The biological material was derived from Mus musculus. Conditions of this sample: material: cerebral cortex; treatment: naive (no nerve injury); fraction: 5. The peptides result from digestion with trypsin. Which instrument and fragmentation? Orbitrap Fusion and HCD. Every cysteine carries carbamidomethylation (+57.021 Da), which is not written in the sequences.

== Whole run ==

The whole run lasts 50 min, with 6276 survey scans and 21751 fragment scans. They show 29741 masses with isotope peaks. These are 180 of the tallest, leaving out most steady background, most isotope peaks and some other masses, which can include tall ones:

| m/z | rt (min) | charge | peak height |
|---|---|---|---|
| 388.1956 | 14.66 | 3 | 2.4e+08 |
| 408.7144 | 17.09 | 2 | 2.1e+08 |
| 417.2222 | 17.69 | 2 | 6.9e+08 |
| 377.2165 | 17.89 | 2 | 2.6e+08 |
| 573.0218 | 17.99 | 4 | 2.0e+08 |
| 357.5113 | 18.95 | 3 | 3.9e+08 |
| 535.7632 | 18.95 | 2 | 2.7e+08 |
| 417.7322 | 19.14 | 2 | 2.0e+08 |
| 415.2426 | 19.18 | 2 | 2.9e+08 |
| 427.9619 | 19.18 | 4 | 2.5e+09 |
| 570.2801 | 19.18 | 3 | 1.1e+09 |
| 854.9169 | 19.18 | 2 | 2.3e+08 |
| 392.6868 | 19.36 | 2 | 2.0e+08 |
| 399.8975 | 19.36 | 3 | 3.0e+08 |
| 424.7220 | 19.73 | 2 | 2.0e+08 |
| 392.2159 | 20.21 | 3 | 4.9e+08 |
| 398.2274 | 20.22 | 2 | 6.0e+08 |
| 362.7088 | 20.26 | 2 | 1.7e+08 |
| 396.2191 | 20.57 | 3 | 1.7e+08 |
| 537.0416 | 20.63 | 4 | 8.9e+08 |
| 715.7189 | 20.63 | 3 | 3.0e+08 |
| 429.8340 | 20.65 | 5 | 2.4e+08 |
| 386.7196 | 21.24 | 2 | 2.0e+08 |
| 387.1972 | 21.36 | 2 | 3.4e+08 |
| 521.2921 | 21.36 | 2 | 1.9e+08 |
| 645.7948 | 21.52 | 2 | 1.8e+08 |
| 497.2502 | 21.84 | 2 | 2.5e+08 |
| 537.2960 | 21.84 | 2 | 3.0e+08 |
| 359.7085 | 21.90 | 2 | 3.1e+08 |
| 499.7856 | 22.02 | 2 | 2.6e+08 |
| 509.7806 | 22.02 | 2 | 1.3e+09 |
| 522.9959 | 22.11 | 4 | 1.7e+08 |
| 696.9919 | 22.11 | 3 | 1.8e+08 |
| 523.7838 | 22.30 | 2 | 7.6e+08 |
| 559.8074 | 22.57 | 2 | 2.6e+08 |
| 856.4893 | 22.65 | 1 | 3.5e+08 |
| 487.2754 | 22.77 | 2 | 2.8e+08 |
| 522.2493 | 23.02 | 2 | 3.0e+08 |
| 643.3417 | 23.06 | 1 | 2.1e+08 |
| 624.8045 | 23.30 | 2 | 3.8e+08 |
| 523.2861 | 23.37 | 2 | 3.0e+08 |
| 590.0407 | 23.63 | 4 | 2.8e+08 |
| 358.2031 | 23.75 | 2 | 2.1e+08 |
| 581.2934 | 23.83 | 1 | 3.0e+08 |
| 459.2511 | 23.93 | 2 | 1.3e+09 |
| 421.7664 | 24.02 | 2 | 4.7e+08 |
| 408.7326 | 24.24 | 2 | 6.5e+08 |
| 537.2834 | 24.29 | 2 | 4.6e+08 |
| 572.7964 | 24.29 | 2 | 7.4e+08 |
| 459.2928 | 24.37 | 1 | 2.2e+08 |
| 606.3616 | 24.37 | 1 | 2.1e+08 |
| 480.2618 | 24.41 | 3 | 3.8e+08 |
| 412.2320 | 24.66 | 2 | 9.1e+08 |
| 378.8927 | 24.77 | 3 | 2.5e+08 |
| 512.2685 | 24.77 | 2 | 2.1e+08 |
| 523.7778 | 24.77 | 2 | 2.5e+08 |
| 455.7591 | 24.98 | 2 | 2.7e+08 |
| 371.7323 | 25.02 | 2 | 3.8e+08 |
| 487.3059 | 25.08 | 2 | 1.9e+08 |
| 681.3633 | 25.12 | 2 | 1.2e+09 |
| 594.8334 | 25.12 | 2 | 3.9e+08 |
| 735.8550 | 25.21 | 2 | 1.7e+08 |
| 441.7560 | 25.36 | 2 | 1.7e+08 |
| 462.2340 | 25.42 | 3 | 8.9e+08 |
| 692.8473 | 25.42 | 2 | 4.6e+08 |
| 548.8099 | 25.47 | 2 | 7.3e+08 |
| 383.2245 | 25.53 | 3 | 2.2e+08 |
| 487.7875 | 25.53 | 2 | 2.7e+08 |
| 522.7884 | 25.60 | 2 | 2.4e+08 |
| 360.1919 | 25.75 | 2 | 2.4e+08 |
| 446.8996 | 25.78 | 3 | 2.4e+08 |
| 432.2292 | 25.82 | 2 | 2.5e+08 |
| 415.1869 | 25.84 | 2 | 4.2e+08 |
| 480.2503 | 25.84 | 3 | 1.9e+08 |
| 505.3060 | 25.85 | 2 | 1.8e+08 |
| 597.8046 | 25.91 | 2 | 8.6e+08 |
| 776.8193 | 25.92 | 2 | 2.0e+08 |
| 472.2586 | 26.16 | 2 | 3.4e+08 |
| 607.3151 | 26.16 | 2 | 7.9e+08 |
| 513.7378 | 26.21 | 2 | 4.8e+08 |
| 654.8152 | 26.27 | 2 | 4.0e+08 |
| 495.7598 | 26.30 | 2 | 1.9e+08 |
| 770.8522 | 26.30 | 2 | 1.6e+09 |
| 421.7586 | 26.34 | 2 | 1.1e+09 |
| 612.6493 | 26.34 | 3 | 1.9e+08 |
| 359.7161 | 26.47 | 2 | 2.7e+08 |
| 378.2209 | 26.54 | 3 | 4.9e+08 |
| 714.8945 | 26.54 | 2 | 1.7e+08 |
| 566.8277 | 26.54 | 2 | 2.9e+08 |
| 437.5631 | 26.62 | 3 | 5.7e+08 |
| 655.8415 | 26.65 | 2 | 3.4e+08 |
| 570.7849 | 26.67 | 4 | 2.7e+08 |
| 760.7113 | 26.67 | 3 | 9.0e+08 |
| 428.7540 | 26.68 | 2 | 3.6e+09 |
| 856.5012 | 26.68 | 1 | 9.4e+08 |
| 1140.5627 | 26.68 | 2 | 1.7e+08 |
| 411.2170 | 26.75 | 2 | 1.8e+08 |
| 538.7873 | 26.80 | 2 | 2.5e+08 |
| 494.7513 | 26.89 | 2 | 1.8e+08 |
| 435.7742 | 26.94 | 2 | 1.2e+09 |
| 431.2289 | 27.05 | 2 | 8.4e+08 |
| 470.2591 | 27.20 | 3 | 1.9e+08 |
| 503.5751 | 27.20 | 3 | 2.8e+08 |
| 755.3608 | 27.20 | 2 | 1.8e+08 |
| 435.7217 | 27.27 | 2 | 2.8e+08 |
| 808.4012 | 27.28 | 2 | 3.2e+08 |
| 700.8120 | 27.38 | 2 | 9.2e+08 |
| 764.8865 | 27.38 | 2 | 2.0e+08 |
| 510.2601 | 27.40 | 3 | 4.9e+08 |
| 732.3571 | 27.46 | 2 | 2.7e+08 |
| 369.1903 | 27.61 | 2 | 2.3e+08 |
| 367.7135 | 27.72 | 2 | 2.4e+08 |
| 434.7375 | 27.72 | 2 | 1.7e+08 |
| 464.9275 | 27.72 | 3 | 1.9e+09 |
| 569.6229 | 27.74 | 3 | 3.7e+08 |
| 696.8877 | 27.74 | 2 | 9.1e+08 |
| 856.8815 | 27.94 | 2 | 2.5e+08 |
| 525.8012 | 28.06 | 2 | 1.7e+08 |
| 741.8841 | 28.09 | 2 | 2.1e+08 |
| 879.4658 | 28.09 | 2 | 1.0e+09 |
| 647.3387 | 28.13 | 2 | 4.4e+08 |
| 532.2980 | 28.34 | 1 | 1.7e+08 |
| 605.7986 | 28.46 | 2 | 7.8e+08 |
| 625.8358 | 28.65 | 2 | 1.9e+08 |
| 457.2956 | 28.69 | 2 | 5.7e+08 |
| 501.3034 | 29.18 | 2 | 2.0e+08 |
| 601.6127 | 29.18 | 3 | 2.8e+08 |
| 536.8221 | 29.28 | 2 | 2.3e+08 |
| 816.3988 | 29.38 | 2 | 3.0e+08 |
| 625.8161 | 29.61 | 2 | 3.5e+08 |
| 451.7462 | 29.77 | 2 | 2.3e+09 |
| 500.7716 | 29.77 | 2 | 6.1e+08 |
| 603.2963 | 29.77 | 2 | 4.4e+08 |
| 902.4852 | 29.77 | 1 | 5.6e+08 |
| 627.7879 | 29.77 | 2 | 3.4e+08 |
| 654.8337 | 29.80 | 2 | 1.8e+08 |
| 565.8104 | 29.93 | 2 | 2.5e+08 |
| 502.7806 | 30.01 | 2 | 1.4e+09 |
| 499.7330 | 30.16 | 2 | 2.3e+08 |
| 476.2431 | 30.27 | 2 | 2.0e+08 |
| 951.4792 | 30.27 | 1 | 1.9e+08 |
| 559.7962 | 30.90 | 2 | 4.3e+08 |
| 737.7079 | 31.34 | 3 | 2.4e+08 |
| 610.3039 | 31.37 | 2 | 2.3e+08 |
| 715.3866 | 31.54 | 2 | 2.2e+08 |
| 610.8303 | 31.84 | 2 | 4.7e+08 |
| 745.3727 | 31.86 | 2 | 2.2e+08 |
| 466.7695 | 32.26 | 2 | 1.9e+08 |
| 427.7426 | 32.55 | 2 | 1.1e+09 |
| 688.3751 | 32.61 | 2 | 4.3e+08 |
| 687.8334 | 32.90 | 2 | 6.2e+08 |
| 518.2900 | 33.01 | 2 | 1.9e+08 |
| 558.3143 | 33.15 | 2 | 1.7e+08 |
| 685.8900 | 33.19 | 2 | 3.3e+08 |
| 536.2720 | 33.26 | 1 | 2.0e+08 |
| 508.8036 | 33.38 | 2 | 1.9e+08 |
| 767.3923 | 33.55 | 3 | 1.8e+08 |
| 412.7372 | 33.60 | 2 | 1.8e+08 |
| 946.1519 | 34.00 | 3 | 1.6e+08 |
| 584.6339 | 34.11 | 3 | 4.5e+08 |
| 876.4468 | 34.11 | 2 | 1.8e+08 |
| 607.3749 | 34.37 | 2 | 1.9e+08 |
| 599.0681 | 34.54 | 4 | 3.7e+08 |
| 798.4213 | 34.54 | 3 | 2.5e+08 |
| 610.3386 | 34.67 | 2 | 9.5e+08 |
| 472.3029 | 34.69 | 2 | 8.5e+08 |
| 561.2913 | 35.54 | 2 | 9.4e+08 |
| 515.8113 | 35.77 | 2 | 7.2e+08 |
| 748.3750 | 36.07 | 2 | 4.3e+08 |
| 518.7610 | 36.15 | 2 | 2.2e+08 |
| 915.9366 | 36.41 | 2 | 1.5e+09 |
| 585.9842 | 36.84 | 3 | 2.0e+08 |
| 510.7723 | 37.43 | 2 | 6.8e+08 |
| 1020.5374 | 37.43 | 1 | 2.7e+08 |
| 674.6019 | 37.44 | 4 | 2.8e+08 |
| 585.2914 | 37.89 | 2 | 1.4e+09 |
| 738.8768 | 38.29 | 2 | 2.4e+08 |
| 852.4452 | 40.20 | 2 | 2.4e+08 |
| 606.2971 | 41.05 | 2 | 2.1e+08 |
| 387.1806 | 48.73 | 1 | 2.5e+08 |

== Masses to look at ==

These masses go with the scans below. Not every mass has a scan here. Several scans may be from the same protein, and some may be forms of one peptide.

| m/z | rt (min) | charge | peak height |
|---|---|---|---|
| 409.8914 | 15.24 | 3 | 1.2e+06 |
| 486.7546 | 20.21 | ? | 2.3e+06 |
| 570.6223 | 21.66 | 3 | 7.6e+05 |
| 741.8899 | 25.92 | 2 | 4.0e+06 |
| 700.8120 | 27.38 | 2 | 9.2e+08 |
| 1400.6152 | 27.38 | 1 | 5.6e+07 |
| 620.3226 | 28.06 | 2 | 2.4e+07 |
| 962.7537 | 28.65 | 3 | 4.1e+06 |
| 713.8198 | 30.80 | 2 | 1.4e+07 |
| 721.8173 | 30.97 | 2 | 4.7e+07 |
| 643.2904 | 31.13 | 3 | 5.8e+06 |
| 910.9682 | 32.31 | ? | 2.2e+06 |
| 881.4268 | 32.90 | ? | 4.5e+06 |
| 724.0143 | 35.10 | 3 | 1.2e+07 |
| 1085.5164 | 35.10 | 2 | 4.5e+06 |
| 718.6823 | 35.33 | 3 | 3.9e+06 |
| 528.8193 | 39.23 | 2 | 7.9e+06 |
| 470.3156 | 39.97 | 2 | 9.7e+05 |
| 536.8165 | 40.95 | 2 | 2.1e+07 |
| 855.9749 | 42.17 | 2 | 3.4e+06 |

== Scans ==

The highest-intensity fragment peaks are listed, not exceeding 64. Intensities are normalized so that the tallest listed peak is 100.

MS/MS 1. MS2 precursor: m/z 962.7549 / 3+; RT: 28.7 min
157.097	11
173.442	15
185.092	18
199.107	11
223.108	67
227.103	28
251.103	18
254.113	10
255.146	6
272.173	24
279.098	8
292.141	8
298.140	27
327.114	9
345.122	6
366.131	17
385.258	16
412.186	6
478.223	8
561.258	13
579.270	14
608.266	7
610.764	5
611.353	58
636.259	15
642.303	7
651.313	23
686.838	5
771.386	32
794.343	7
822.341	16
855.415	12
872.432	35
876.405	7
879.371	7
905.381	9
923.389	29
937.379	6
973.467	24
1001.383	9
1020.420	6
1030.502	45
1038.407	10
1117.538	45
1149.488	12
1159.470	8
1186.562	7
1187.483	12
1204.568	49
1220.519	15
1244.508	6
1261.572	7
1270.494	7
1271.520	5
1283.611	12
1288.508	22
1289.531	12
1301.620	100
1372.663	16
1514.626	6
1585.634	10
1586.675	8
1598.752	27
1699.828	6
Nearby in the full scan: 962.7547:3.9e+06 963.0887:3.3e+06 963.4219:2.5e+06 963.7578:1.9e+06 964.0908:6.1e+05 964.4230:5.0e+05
Top hit: SYDPSCPGHWTPEAPSSGTTCPELPR
How sure: 99%
Ions assigned: {"y2": 272.173, "y3": 385.258, "y5": 611.353, "y6": 771.386, "y7": 872.432, "y9": 1030.502, "y10": 1117.538, "y11": 1204.568, "y12": 1301.620, "y12++": 651.313, "y13": 1372.663, "y13++": 686.838, "y15": 1598.752, "b2": 251.103, "b3": 366.131, "b9": 1001.383, "b11": 1288.508, "b14": 1585.634, "y2-NH3": 255.146, "y11-H2O": 1186.562, "y12-H2O": 1283.611, "y12-H2O++": 642.303, "b11-H2O": 1270.494, "a2": 223.108, "int(PS-CO)": 157.097, "int(PS)": 185.092, "int(TP)": 199.107, "int(PE)": 227.103, "int(YD)": 279.098, "int(PGH)": 292.141, "int(PEA)": 298.140, "int(PSC-H2O)": 327.114, "int(PSC)": 345.122, "int(PGHW)": 478.223, "int(PGHWT)": 579.270, "int(PSCPGH)": 636.259}

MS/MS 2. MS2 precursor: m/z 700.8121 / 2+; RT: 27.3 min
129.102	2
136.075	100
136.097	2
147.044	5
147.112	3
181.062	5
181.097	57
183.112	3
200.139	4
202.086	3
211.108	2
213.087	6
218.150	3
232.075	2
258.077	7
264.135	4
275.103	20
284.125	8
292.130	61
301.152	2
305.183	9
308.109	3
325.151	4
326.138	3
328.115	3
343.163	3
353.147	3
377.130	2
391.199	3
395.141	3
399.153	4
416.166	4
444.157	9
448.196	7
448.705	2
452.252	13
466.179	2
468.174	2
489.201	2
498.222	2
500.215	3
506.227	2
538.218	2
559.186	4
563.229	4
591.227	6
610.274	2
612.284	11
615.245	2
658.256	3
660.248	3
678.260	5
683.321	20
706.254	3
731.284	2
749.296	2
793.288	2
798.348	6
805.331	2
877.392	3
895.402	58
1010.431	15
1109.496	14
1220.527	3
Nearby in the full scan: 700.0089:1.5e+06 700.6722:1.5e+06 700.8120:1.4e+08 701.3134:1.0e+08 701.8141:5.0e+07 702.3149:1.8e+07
Top hit: YQVDPDACFSAK
How sure: 99%
Ions assigned: {"y1": 147.112, "y2": 218.150, "y3": 305.183, "y4": 452.252, "y5": 612.284, "y6": 683.321, "y7": 798.348, "y8": 895.402, "y9": 1010.431, "y10": 1109.496, "b2": 292.130, "b3": 391.199, "b4": 506.227, "y1-H2O": 129.102, "y2-H2O": 200.139, "y8-H2O": 877.392, "y11-NH3": 1220.527, "y11-H2O++": 610.274, "b2-NH3": 275.103, "b4-NH3": 489.201, "a2": 264.135, "int(DP)": 213.087, "int(AC)": 232.075, "int(PDA)": 284.125, "int(CF)": 308.109, "int(DPD)": 328.115, "int(QVD)": 343.163, "int(CFS-H2O)": 377.130, "int(CFS)": 395.141, "int(DPDA)": 399.153, "int(PDAC)": 444.157, "int(ACFS)": 466.179, "int(PDACF)": 591.227, "int(PDACFS)": 678.260, "Imm-Y": 136.075}

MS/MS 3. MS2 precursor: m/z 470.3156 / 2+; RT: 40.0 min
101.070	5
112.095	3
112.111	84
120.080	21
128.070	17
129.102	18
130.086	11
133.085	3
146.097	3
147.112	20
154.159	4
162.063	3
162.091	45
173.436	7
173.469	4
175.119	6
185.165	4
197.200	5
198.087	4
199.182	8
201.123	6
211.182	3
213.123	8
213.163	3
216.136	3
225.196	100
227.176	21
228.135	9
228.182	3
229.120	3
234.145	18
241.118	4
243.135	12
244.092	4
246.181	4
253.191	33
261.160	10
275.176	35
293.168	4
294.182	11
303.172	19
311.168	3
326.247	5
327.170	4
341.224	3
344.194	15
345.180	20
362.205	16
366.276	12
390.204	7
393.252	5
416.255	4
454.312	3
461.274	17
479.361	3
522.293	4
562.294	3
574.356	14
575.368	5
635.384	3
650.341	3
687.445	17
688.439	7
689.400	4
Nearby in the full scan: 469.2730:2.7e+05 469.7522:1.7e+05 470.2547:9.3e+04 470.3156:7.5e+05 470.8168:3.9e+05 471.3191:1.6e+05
Top hit: [+26.0157]-LLLLVQSK
How sure: 90%
Ions assigned: {"y1": 147.112, "y2": 234.145, "y3": 362.205, "y4": 461.274, "y5": 574.356, "y6": 687.445, "b2": 253.191, "b3": 366.276, "b4": 479.361, "y1-H2O": 129.102, "y1-NH3": 130.086, "y2-H2O": 216.136, "y3-H2O": 344.194, "y3-NH3": 345.180, "a1": 112.111, "a2": 225.196, "int(LL-CO)": 199.182, "int(LL)": 227.176, "int(VQ)": 228.135, "int(LLV)": 326.247, "Imm-Q": 101.070}

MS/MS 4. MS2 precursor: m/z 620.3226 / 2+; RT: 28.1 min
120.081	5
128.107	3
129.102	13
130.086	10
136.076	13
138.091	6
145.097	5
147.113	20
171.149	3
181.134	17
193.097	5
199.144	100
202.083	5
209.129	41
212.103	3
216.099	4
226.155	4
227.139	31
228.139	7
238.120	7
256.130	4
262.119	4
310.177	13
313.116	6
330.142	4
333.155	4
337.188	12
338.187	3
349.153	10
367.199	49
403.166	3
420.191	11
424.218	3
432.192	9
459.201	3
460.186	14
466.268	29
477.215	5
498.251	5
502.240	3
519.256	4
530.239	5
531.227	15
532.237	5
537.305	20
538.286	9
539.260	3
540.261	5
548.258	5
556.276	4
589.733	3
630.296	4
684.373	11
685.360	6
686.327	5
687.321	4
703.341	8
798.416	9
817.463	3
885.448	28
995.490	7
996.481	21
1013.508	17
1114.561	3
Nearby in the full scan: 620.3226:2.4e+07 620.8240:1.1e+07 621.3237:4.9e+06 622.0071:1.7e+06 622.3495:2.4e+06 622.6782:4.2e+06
Top hit: [+26.0157]-VTQSNFAVGYK
How sure: 85%
Alternatives: anything else 15%
Ions assigned: {"y1": 147.113, "y2": 310.177, "y3": 367.199, "y4": 466.268, "y5": 537.305, "y6": 684.373, "y7": 798.416, "y8": 885.448, "y9": 1013.508, "y10": 1114.561, "b2": 227.139, "b5": 556.276, "b6": 703.341, "y1-H2O": 129.102, "y1-NH3": 130.086, "y9-H2O": 995.490, "y9-NH3": 996.481, "y9-H2O++": 498.251, "b2-H2O": 209.129, "b3-H2O": 337.188, "b4-H2O": 424.218, "a2": 199.144, "int(SN)": 202.083, "int(QS)": 216.099, "int(NF)": 262.119, "int(QSN)": 330.142, "int(NFA)": 333.155, "int(SNF)": 349.153, "int(SNFA)": 420.191, "Imm-F": 120.081, "Imm-Y": 136.076}

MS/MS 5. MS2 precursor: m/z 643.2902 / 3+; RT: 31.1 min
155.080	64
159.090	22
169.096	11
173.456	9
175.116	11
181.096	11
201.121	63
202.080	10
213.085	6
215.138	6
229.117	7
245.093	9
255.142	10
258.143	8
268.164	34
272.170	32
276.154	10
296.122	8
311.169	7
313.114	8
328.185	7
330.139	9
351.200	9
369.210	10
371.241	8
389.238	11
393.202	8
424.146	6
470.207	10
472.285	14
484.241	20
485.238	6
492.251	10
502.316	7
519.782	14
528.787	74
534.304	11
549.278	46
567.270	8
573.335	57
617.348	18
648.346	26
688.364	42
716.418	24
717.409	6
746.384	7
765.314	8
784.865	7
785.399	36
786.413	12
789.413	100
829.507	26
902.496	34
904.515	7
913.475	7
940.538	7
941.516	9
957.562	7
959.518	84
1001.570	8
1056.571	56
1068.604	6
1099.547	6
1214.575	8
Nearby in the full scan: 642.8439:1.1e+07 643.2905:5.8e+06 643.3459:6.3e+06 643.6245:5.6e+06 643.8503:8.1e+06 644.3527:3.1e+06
Top hit: M[+15.9949]PDPAWDWQHVGPGYR
How sure: 99%
Ions assigned: {"y1": 175.116, "y4": 492.251, "y5": 549.278, "y6": 648.346, "y7": 785.399, "y7++": 393.202, "y8": 913.475, "y9": 1099.547, "y10": 1214.575, "y13++": 784.865, "b2": 245.093, "b2-CH4SO": 181.096, "b3-CH4SO": 296.122, "b7-CH4SO": 765.314, "Imm-W": 159.090}

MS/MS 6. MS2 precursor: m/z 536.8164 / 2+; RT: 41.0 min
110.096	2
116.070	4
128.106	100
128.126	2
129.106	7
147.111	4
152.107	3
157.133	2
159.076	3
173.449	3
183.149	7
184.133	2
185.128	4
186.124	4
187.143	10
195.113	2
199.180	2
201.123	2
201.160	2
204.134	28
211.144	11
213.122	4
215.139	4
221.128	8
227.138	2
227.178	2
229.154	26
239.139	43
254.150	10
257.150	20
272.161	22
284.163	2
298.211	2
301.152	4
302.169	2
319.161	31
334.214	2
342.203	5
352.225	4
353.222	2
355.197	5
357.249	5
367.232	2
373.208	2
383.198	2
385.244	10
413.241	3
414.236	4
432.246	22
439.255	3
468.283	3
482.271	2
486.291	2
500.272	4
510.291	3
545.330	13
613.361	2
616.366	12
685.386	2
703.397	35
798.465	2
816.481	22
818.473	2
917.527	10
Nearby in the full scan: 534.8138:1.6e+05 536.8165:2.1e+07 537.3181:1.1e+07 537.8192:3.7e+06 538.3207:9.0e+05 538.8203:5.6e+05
Top hit: [+42.0106]-LTLSALLDGK
How sure: 45%
Alternatives: [+42.0106]-LTLSALIDGK 45%
The I/L forms fit the peaks equally well.
Ions assigned (top candidate): {"y1": 147.111, "y2": 204.134, "y3": 319.161, "y4": 432.246, "y5": 545.330, "y6": 616.366, "y7": 703.397, "y8": 816.481, "y9": 917.527, "b2": 257.150, "y2-H2O": 186.124, "y3-H2O": 301.152, "y4-H2O": 414.236, "y7-H2O": 685.386, "y8-H2O": 798.465, "b2-H2O": 239.139, "b3-H2O": 352.225, "b4-H2O": 439.255, "b5-H2O": 510.291, "a1": 128.106, "a2": 229.154, "int(AL-CO)": 157.133, "int(SA)": 159.076, "int(AL)": 185.128, "int(TL-CO)": 187.143, "int(LS)": 201.123, "int(TL)": 215.139, "int(LSA-H2O)": 254.150, "int(LSA)": 272.161, "int(TLS-H2O)": 284.163, "int(ALL)": 298.211, "int(TLS)": 302.169, "int(LLD)": 342.203, "int(TLSA)": 373.208, "int(LSAL)": 385.244, "int(ALLD)": 413.241}

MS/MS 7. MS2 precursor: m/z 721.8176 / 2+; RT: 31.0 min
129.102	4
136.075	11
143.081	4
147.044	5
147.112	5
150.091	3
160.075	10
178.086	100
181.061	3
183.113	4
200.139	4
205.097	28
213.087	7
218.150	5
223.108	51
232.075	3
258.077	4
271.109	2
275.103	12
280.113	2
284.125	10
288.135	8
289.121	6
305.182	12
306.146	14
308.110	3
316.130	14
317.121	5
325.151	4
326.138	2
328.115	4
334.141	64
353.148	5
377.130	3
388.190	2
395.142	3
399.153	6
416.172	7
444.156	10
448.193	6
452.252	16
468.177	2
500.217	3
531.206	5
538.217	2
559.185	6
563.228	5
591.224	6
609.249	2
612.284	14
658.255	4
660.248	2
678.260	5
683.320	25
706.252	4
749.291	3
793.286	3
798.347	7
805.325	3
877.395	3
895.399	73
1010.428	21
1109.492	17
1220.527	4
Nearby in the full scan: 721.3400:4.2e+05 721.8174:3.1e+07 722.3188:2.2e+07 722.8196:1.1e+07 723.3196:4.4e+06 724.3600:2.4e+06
Compared with scan 2, the neutral mass is about 42.01 Da heavier. The peaks in common include that scan's y3, y4, y5, y6, y7, y8, y9 and y10. Moved by the same mass: that scan's b2 to 334.141.
Top hit: [+42.0106]-YQVDPDACFSAK
How sure: 85%
Alternatives: anything else 15%
Ions assigned: {"y1": 147.112, "y2": 218.150, "y3": 305.182, "y4": 452.252, "y5": 612.284, "y6": 683.320, "y7": 798.347, "y8": 895.399, "y9": 1010.428, "y10": 1109.492, "b2": 334.141, "y1-H2O": 129.102, "y2-H2O": 200.139, "y8-H2O": 877.395, "y11-NH3": 1220.527, "b2-H2O": 316.130, "b4-NH3": 531.206, "a1": 178.086, "a2": 306.146, "int(DP)": 213.087, "int(AC)": 232.075, "int(CF-CO)": 280.113, "int(PDA)": 284.125, "int(CF)": 308.110, "int(DPD)": 328.115, "int(CFS-H2O)": 377.130, "int(CFS)": 395.142, "int(DPDA)": 399.153, "int(PDAC)": 444.156, "int(PDACF)": 591.224, "int(PDACFS)": 678.260, "Imm-Y": 136.075}

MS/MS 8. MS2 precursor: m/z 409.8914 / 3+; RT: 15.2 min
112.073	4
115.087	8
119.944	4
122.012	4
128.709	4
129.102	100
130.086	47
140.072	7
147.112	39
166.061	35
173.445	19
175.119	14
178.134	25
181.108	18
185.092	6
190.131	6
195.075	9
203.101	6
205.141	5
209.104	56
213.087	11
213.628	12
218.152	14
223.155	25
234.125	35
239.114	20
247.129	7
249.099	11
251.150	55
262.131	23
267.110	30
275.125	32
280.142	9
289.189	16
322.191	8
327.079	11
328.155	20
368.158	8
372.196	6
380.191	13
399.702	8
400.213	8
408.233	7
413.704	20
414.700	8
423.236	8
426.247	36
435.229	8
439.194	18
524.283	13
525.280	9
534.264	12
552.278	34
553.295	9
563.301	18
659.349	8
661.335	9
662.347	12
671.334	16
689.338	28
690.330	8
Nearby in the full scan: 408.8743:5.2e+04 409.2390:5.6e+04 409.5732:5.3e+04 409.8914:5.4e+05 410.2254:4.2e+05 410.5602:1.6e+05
Top hit: LHETALHHAAK
How sure: 99%
Ions assigned: {"y1": 147.112, "y2": 218.152, "y3": 289.189, "y4": 426.247, "y4++": 213.628, "y5": 563.301, "y10+++": 372.196, "b2": 251.150, "b3": 380.191, "b5": 552.278, "y1-H2O": 129.102, "y1-NH3": 130.086, "y4-H2O": 408.233, "y6-NH3": 659.349, "b5-H2O": 534.264, "a2": 223.155, "a5": 524.283, "int(HAA)": 280.142, "int(ALH)": 322.191, "int(HET)": 368.158, "int(TALH)": 423.236, "int(HETA)": 439.194}

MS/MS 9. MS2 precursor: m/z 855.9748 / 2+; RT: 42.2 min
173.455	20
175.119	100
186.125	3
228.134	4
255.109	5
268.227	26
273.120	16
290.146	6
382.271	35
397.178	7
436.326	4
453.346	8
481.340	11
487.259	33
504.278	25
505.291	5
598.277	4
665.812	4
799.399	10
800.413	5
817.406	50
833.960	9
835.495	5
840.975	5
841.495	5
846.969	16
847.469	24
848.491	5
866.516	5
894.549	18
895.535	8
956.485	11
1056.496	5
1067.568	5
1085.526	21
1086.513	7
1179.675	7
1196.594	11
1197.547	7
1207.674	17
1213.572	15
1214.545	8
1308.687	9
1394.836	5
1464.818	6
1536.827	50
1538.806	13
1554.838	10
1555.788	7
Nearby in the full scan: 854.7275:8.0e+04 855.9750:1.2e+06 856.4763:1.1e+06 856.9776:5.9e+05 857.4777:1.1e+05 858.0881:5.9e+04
Top hit: [+210.1984]-GNVQERPSETIDR
How sure: 90%
Ions assigned: {"y1": 175.119, "y2": 290.146, "y4": 504.278, "y7": 817.406, "y8++": 487.259, "b1": 268.227, "b2": 382.271, "b3": 481.340, "b6": 894.549, "b9": 1207.674, "b12": 1536.827, "y2-NH3": 273.120, "y7-H2O": 799.399, "y8-NH3": 956.485, "y9-NH3": 1085.526, "y10-NH3": 1213.572, "a3": 453.346, "a9": 1179.675, "prec-H2O++": 846.969, "prec-NH3++": 847.469, "int(VQ)": 228.134}

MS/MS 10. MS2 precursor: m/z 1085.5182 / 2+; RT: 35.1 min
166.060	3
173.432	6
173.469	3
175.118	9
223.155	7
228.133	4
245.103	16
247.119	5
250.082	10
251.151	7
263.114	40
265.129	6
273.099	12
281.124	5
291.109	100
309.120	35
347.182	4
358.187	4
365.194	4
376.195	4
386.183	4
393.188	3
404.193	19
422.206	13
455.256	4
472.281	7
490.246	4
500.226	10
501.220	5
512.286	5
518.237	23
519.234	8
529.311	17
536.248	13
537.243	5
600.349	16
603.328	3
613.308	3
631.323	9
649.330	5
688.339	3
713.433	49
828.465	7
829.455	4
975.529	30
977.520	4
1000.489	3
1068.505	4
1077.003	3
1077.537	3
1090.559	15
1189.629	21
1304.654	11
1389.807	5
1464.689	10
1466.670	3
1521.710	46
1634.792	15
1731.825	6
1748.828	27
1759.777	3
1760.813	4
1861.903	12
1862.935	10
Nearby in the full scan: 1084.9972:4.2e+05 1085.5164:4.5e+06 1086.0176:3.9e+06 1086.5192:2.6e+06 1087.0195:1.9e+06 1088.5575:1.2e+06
Top hit: [+42.0106]-EHINLGCDVDFDIAGPSIR
How sure: 90%
Ions assigned: {"y1": 175.118, "y5": 529.311, "y6": 600.349, "y7": 713.433, "y8": 828.465, "y9": 975.529, "y10": 1090.559, "y11": 1189.629, "y12": 1304.654, "y13": 1464.689, "y14": 1521.710, "y15": 1634.792, "y16": 1748.828, "y17": 1861.903, "b2": 309.120, "b3": 422.206, "b4": 536.248, "b5": 649.330, "y4-NH3": 455.256, "y5-NH3": 512.286, "y16-NH3": 1731.825, "b2-H2O": 291.109, "b3-H2O": 404.193, "b4-H2O": 518.237, "b5-H2O": 631.323, "b6-H2O": 688.339, "a2": 281.124, "prec-NH3++": 1077.003, "int(HI-CO)": 223.155, "int(IN)": 228.133, "int(HI)": 251.151, "int(HIN)": 365.194}

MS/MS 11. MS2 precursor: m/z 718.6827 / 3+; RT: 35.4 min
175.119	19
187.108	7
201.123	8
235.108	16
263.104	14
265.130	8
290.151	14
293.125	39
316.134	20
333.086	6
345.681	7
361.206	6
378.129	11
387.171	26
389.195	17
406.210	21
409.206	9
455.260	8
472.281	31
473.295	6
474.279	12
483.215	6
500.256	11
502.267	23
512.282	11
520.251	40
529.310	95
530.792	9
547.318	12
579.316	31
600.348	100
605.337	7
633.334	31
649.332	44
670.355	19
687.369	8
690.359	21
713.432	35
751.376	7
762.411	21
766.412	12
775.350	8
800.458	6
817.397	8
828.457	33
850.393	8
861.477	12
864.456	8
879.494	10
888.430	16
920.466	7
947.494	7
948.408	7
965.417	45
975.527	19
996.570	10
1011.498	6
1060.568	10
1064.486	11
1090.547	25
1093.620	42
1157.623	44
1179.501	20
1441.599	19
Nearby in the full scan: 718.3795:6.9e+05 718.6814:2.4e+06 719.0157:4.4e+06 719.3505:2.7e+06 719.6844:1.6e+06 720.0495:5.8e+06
Against scan 10, the neutral mass is about 16.00 Da lighter. The peaks in common include scan 10's y1, y5, y6, y7, y8, y9 and y10. Shifted by that mass: scan 10's b2 to 293.125, b3 to 406.210, b4 to 520.251, b5 to 633.334.
Top hit: [+26.0157]-EHINLGCDVDFDIAGPSIR
How sure: 85%
Alternatives: anything else 15%
Ions assigned: {"y1": 175.119, "y5": 529.310, "y6": 600.348, "y7": 713.432, "y8": 828.457, "y9": 975.527, "y10": 1090.547, "b2": 293.125, "b3": 406.210, "b4": 520.251, "b5": 633.334, "b6": 690.359, "b6++": 345.681, "b7": 850.393, "b8": 965.417, "b8++": 483.215, "b9": 1064.486, "b10": 1179.501, "b12": 1441.599, "y4-NH3": 455.260, "y5-NH3": 512.282, "a2": 265.130, "a5": 605.337, "int(SI)": 201.123, "int(DF-CO)": 235.108, "int(DF)": 263.104, "int(GCD)": 333.086, "int(DFD)": 378.129}

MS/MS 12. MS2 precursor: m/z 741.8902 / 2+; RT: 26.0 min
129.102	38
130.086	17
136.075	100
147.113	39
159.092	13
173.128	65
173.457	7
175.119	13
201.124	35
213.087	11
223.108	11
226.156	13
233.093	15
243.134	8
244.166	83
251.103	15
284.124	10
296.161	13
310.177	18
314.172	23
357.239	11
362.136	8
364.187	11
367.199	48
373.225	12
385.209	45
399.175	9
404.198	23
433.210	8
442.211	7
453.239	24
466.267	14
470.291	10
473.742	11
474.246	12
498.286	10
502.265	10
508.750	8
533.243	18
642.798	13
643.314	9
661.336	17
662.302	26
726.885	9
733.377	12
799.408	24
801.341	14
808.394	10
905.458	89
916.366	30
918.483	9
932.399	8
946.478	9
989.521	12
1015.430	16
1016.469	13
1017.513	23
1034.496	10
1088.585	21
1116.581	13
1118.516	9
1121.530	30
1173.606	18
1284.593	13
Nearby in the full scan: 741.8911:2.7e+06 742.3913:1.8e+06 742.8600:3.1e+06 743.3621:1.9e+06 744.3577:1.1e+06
Top hit: [+26.0157]-SRVTQSNFAVGYK
How sure: 30%
Alternatives: anything else 70%
Ions assigned: {"y1": 147.113, "y2": 310.177, "y3": 367.199, "y4": 466.267, "b7": 799.408, "b8": 946.478, "b8++": 473.742, "b9": 1017.513, "b10": 1116.581, "b11": 1173.606, "y1-H2O": 129.102, "y1-NH3": 130.086, "a8": 918.483, "a9": 989.521, "a10": 1088.585, "prec-NH3++": 733.377, "Imm-Y": 136.075, "b8++ isotope": 474.246}

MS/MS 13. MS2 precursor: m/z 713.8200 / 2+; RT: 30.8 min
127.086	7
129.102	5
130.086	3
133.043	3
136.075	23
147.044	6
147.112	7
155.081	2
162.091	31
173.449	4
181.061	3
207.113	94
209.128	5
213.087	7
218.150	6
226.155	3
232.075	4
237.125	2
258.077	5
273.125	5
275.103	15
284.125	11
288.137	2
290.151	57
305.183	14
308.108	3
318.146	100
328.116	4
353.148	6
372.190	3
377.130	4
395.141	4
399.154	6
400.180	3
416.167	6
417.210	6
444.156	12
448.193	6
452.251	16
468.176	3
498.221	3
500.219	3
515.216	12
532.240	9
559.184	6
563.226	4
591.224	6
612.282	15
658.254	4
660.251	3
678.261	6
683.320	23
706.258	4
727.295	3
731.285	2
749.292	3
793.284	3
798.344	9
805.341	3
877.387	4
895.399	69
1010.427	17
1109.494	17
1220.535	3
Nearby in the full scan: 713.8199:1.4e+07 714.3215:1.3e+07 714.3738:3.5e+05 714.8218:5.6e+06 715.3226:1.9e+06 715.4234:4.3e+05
Against scan 2, this peptide measures about 26.02 Da heavier. Recurring here: scan 2's y3, y4, y5, y6, y7, y8, y9 and y10. Shifted by that mass: that scan's b2 to 318.146, b3 to 417.210, b4 to 532.240.
Top hit: [+26.0157]-YQVDPDACFSAK
How sure: 85%
Alternatives: anything else 15%
Ions assigned: {"y1": 147.112, "y2": 218.150, "y3": 305.183, "y4": 452.251, "y5": 612.282, "y6": 683.320, "y7": 798.344, "y8": 895.399, "y9": 1010.427, "y10": 1109.494, "b2": 318.146, "b3": 417.210, "b4": 532.240, "y1-H2O": 129.102, "y1-NH3": 130.086, "y8-H2O": 877.387, "y11-NH3": 1220.535, "b4-NH3": 515.216, "b6-NH3": 727.295, "a1": 162.091, "a2": 290.151, "int(DP)": 213.087, "int(AC)": 232.075, "int(PDA)": 284.125, "int(CF)": 308.108, "int(DPD)": 328.116, "int(CFS-H2O)": 377.130, "int(CFS)": 395.141, "int(DPDA)": 399.154, "int(PDAC)": 444.156, "int(PDACF)": 591.224, "int(PDACFS)": 678.261, "Imm-C(cam)": 133.043, "Imm-Y": 136.075}

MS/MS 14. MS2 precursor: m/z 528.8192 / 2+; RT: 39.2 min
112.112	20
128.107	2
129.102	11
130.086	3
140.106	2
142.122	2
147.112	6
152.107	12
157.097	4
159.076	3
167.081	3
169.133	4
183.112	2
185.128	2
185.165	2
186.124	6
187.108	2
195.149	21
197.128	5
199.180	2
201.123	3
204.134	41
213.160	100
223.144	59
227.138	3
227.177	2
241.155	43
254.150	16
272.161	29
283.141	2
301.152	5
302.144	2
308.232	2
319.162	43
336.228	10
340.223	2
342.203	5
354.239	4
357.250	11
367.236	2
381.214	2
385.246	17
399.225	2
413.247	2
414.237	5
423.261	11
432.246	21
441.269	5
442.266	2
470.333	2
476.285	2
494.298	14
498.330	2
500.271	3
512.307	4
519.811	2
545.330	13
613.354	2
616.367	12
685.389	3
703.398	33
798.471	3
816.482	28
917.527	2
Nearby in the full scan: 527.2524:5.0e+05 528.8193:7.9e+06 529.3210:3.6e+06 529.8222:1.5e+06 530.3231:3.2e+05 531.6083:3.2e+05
Top hit: [+26.0157]-LTLSALLDGK
How sure: 45%
Alternatives: [+26.0157]-LTLSALIDGK 45%
The I/L forms fit the peaks equally well.
Ions assigned (top candidate): {"y1": 147.112, "y2": 204.134, "y3": 319.162, "y4": 432.246, "y5": 545.330, "y6": 616.367, "y7": 703.398, "y8": 816.482, "y9": 917.527, "b1": 140.106, "b2": 241.155, "b3": 354.239, "b4": 441.269, "b5": 512.307, "y1-H2O": 129.102, "y1-NH3": 130.086, "y2-H2O": 186.124, "y2-NH3": 187.108, "y3-H2O": 301.152, "y4-H2O": 414.237, "y7-H2O": 685.389, "y8-H2O": 798.471, "b2-H2O": 223.144, "b3-H2O": 336.228, "b4-H2O": 423.261, "b5-H2O": 494.298, "a1": 112.112, "a2": 213.160, "prec-H2O++": 519.811, "int(SA)": 159.076, "int(LS-H2O)": 183.112, "int(AL)": 185.128, "int(LL-CO)": 199.180, "int(LS)": 201.123, "int(LL)": 227.177, "int(LSA-H2O)": 254.150, "int(LSA)": 272.161, "int(LLD)": 342.203, "int(LSAL)": 385.246, "int(LLDG)": 399.225}

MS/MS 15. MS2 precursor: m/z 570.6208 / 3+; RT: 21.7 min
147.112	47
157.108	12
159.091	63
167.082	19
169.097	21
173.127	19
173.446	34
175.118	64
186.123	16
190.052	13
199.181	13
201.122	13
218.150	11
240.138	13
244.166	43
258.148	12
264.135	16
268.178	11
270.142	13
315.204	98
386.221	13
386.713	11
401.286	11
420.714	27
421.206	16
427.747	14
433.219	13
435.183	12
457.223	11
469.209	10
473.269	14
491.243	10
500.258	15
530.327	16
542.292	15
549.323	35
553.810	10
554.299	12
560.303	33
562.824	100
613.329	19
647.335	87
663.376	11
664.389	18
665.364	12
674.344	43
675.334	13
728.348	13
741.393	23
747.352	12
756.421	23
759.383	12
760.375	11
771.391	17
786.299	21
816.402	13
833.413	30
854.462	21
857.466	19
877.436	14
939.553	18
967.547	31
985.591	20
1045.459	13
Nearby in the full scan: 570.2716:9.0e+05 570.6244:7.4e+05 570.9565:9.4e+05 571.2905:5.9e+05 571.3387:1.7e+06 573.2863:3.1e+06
Top hit: GKKPSDYTWSSSAPAK
How sure: 99%
Ions assigned: {"y1": 147.112, "y2": 218.150, "y3": 315.204, "y5": 473.269, "y6": 560.303, "y7": 647.335, "y8": 833.413, "b2": 186.123, "b6": 613.329, "b8": 877.436, "y2-NH3": 201.122, "y6-H2O": 542.292, "y8-NH3": 816.402, "b2-NH3": 169.097, "Imm-W": 159.091}

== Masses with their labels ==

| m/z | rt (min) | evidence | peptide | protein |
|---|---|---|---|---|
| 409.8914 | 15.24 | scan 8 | LHETALHHAAK | Asb13 |
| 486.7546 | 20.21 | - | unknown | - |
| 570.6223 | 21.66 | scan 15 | GKKPSDYTWSSSAPAK | Asb13 |
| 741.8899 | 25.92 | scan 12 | [+26.0157]-SRVTQSNFAVGYK (only a guess) | Vdac1, if the peptide is right |
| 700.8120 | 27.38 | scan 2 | YQVDPDACFSAK | Vdac1 |
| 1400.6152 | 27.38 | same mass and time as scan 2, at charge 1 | YQVDPDACFSAK | Vdac1 |
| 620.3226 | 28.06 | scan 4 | [+26.0157]-VTQSNFAVGYK | Vdac1 |
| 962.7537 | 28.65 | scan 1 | SYDPSCPGHWTPEAPSSGTTCPELPR | Nol3 |
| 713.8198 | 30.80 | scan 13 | [+26.0157]-YQVDPDACFSAK | Vdac1 |
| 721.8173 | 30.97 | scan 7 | [+42.0106]-YQVDPDACFSAK | Vdac1 |
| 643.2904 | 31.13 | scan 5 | M[+15.9949]PDPAWDWQHVGPGYR | Nol3 |
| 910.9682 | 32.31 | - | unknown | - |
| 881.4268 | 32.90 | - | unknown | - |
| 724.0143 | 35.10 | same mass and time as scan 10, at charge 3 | [+42.0106]-EHINLGCDVDFDIAGPSIR | Vdac1 |
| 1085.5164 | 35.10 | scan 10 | [+42.0106]-EHINLGCDVDFDIAGPSIR | Vdac1 |
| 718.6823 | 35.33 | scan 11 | [+26.0157]-EHINLGCDVDFDIAGPSIR | Vdac1 |
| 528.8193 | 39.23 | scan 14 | [+26.0157]-LTLSALLDGK (I or L uncertain) | Vdac1 (or a close relative) |
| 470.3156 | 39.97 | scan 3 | [+26.0157]-LLLLVQSK | Nol3 |
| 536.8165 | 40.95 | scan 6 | [+42.0106]-LTLSALLDGK (I or L uncertain) | Vdac1 (or a close relative) |
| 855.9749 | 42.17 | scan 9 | [+210.1984]-GNVQERPSETIDR | Nol3 |

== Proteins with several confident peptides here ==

- Scans 1, 3, 5 and 9: 4 peptides of Nucleolar protein 3 (Nol3, Q9D1X0). These scans cover residues 2-14, 61-68, 86-101 and 104-129 of its 220 residues.
- Scans 2, 4, 6, 7, 10, 11, 13 and 14: 4 peptides of Non-selective voltage-gated ion channel VDAC1 (Vdac1, Q60932). These scans cover residues 134-152, 177-187, 238-249 and 270-279 of its 296 residues. 1 of the peptides could also come from a close relative. Scan 12 may belong here too.
- Scans 8 and 15: 2 peptides of Ankyrin repeat and SOCS box protein 13 (Asb13, Q8VBX0). These scans cover residues 181-191 and 215-230 of its 278 residues.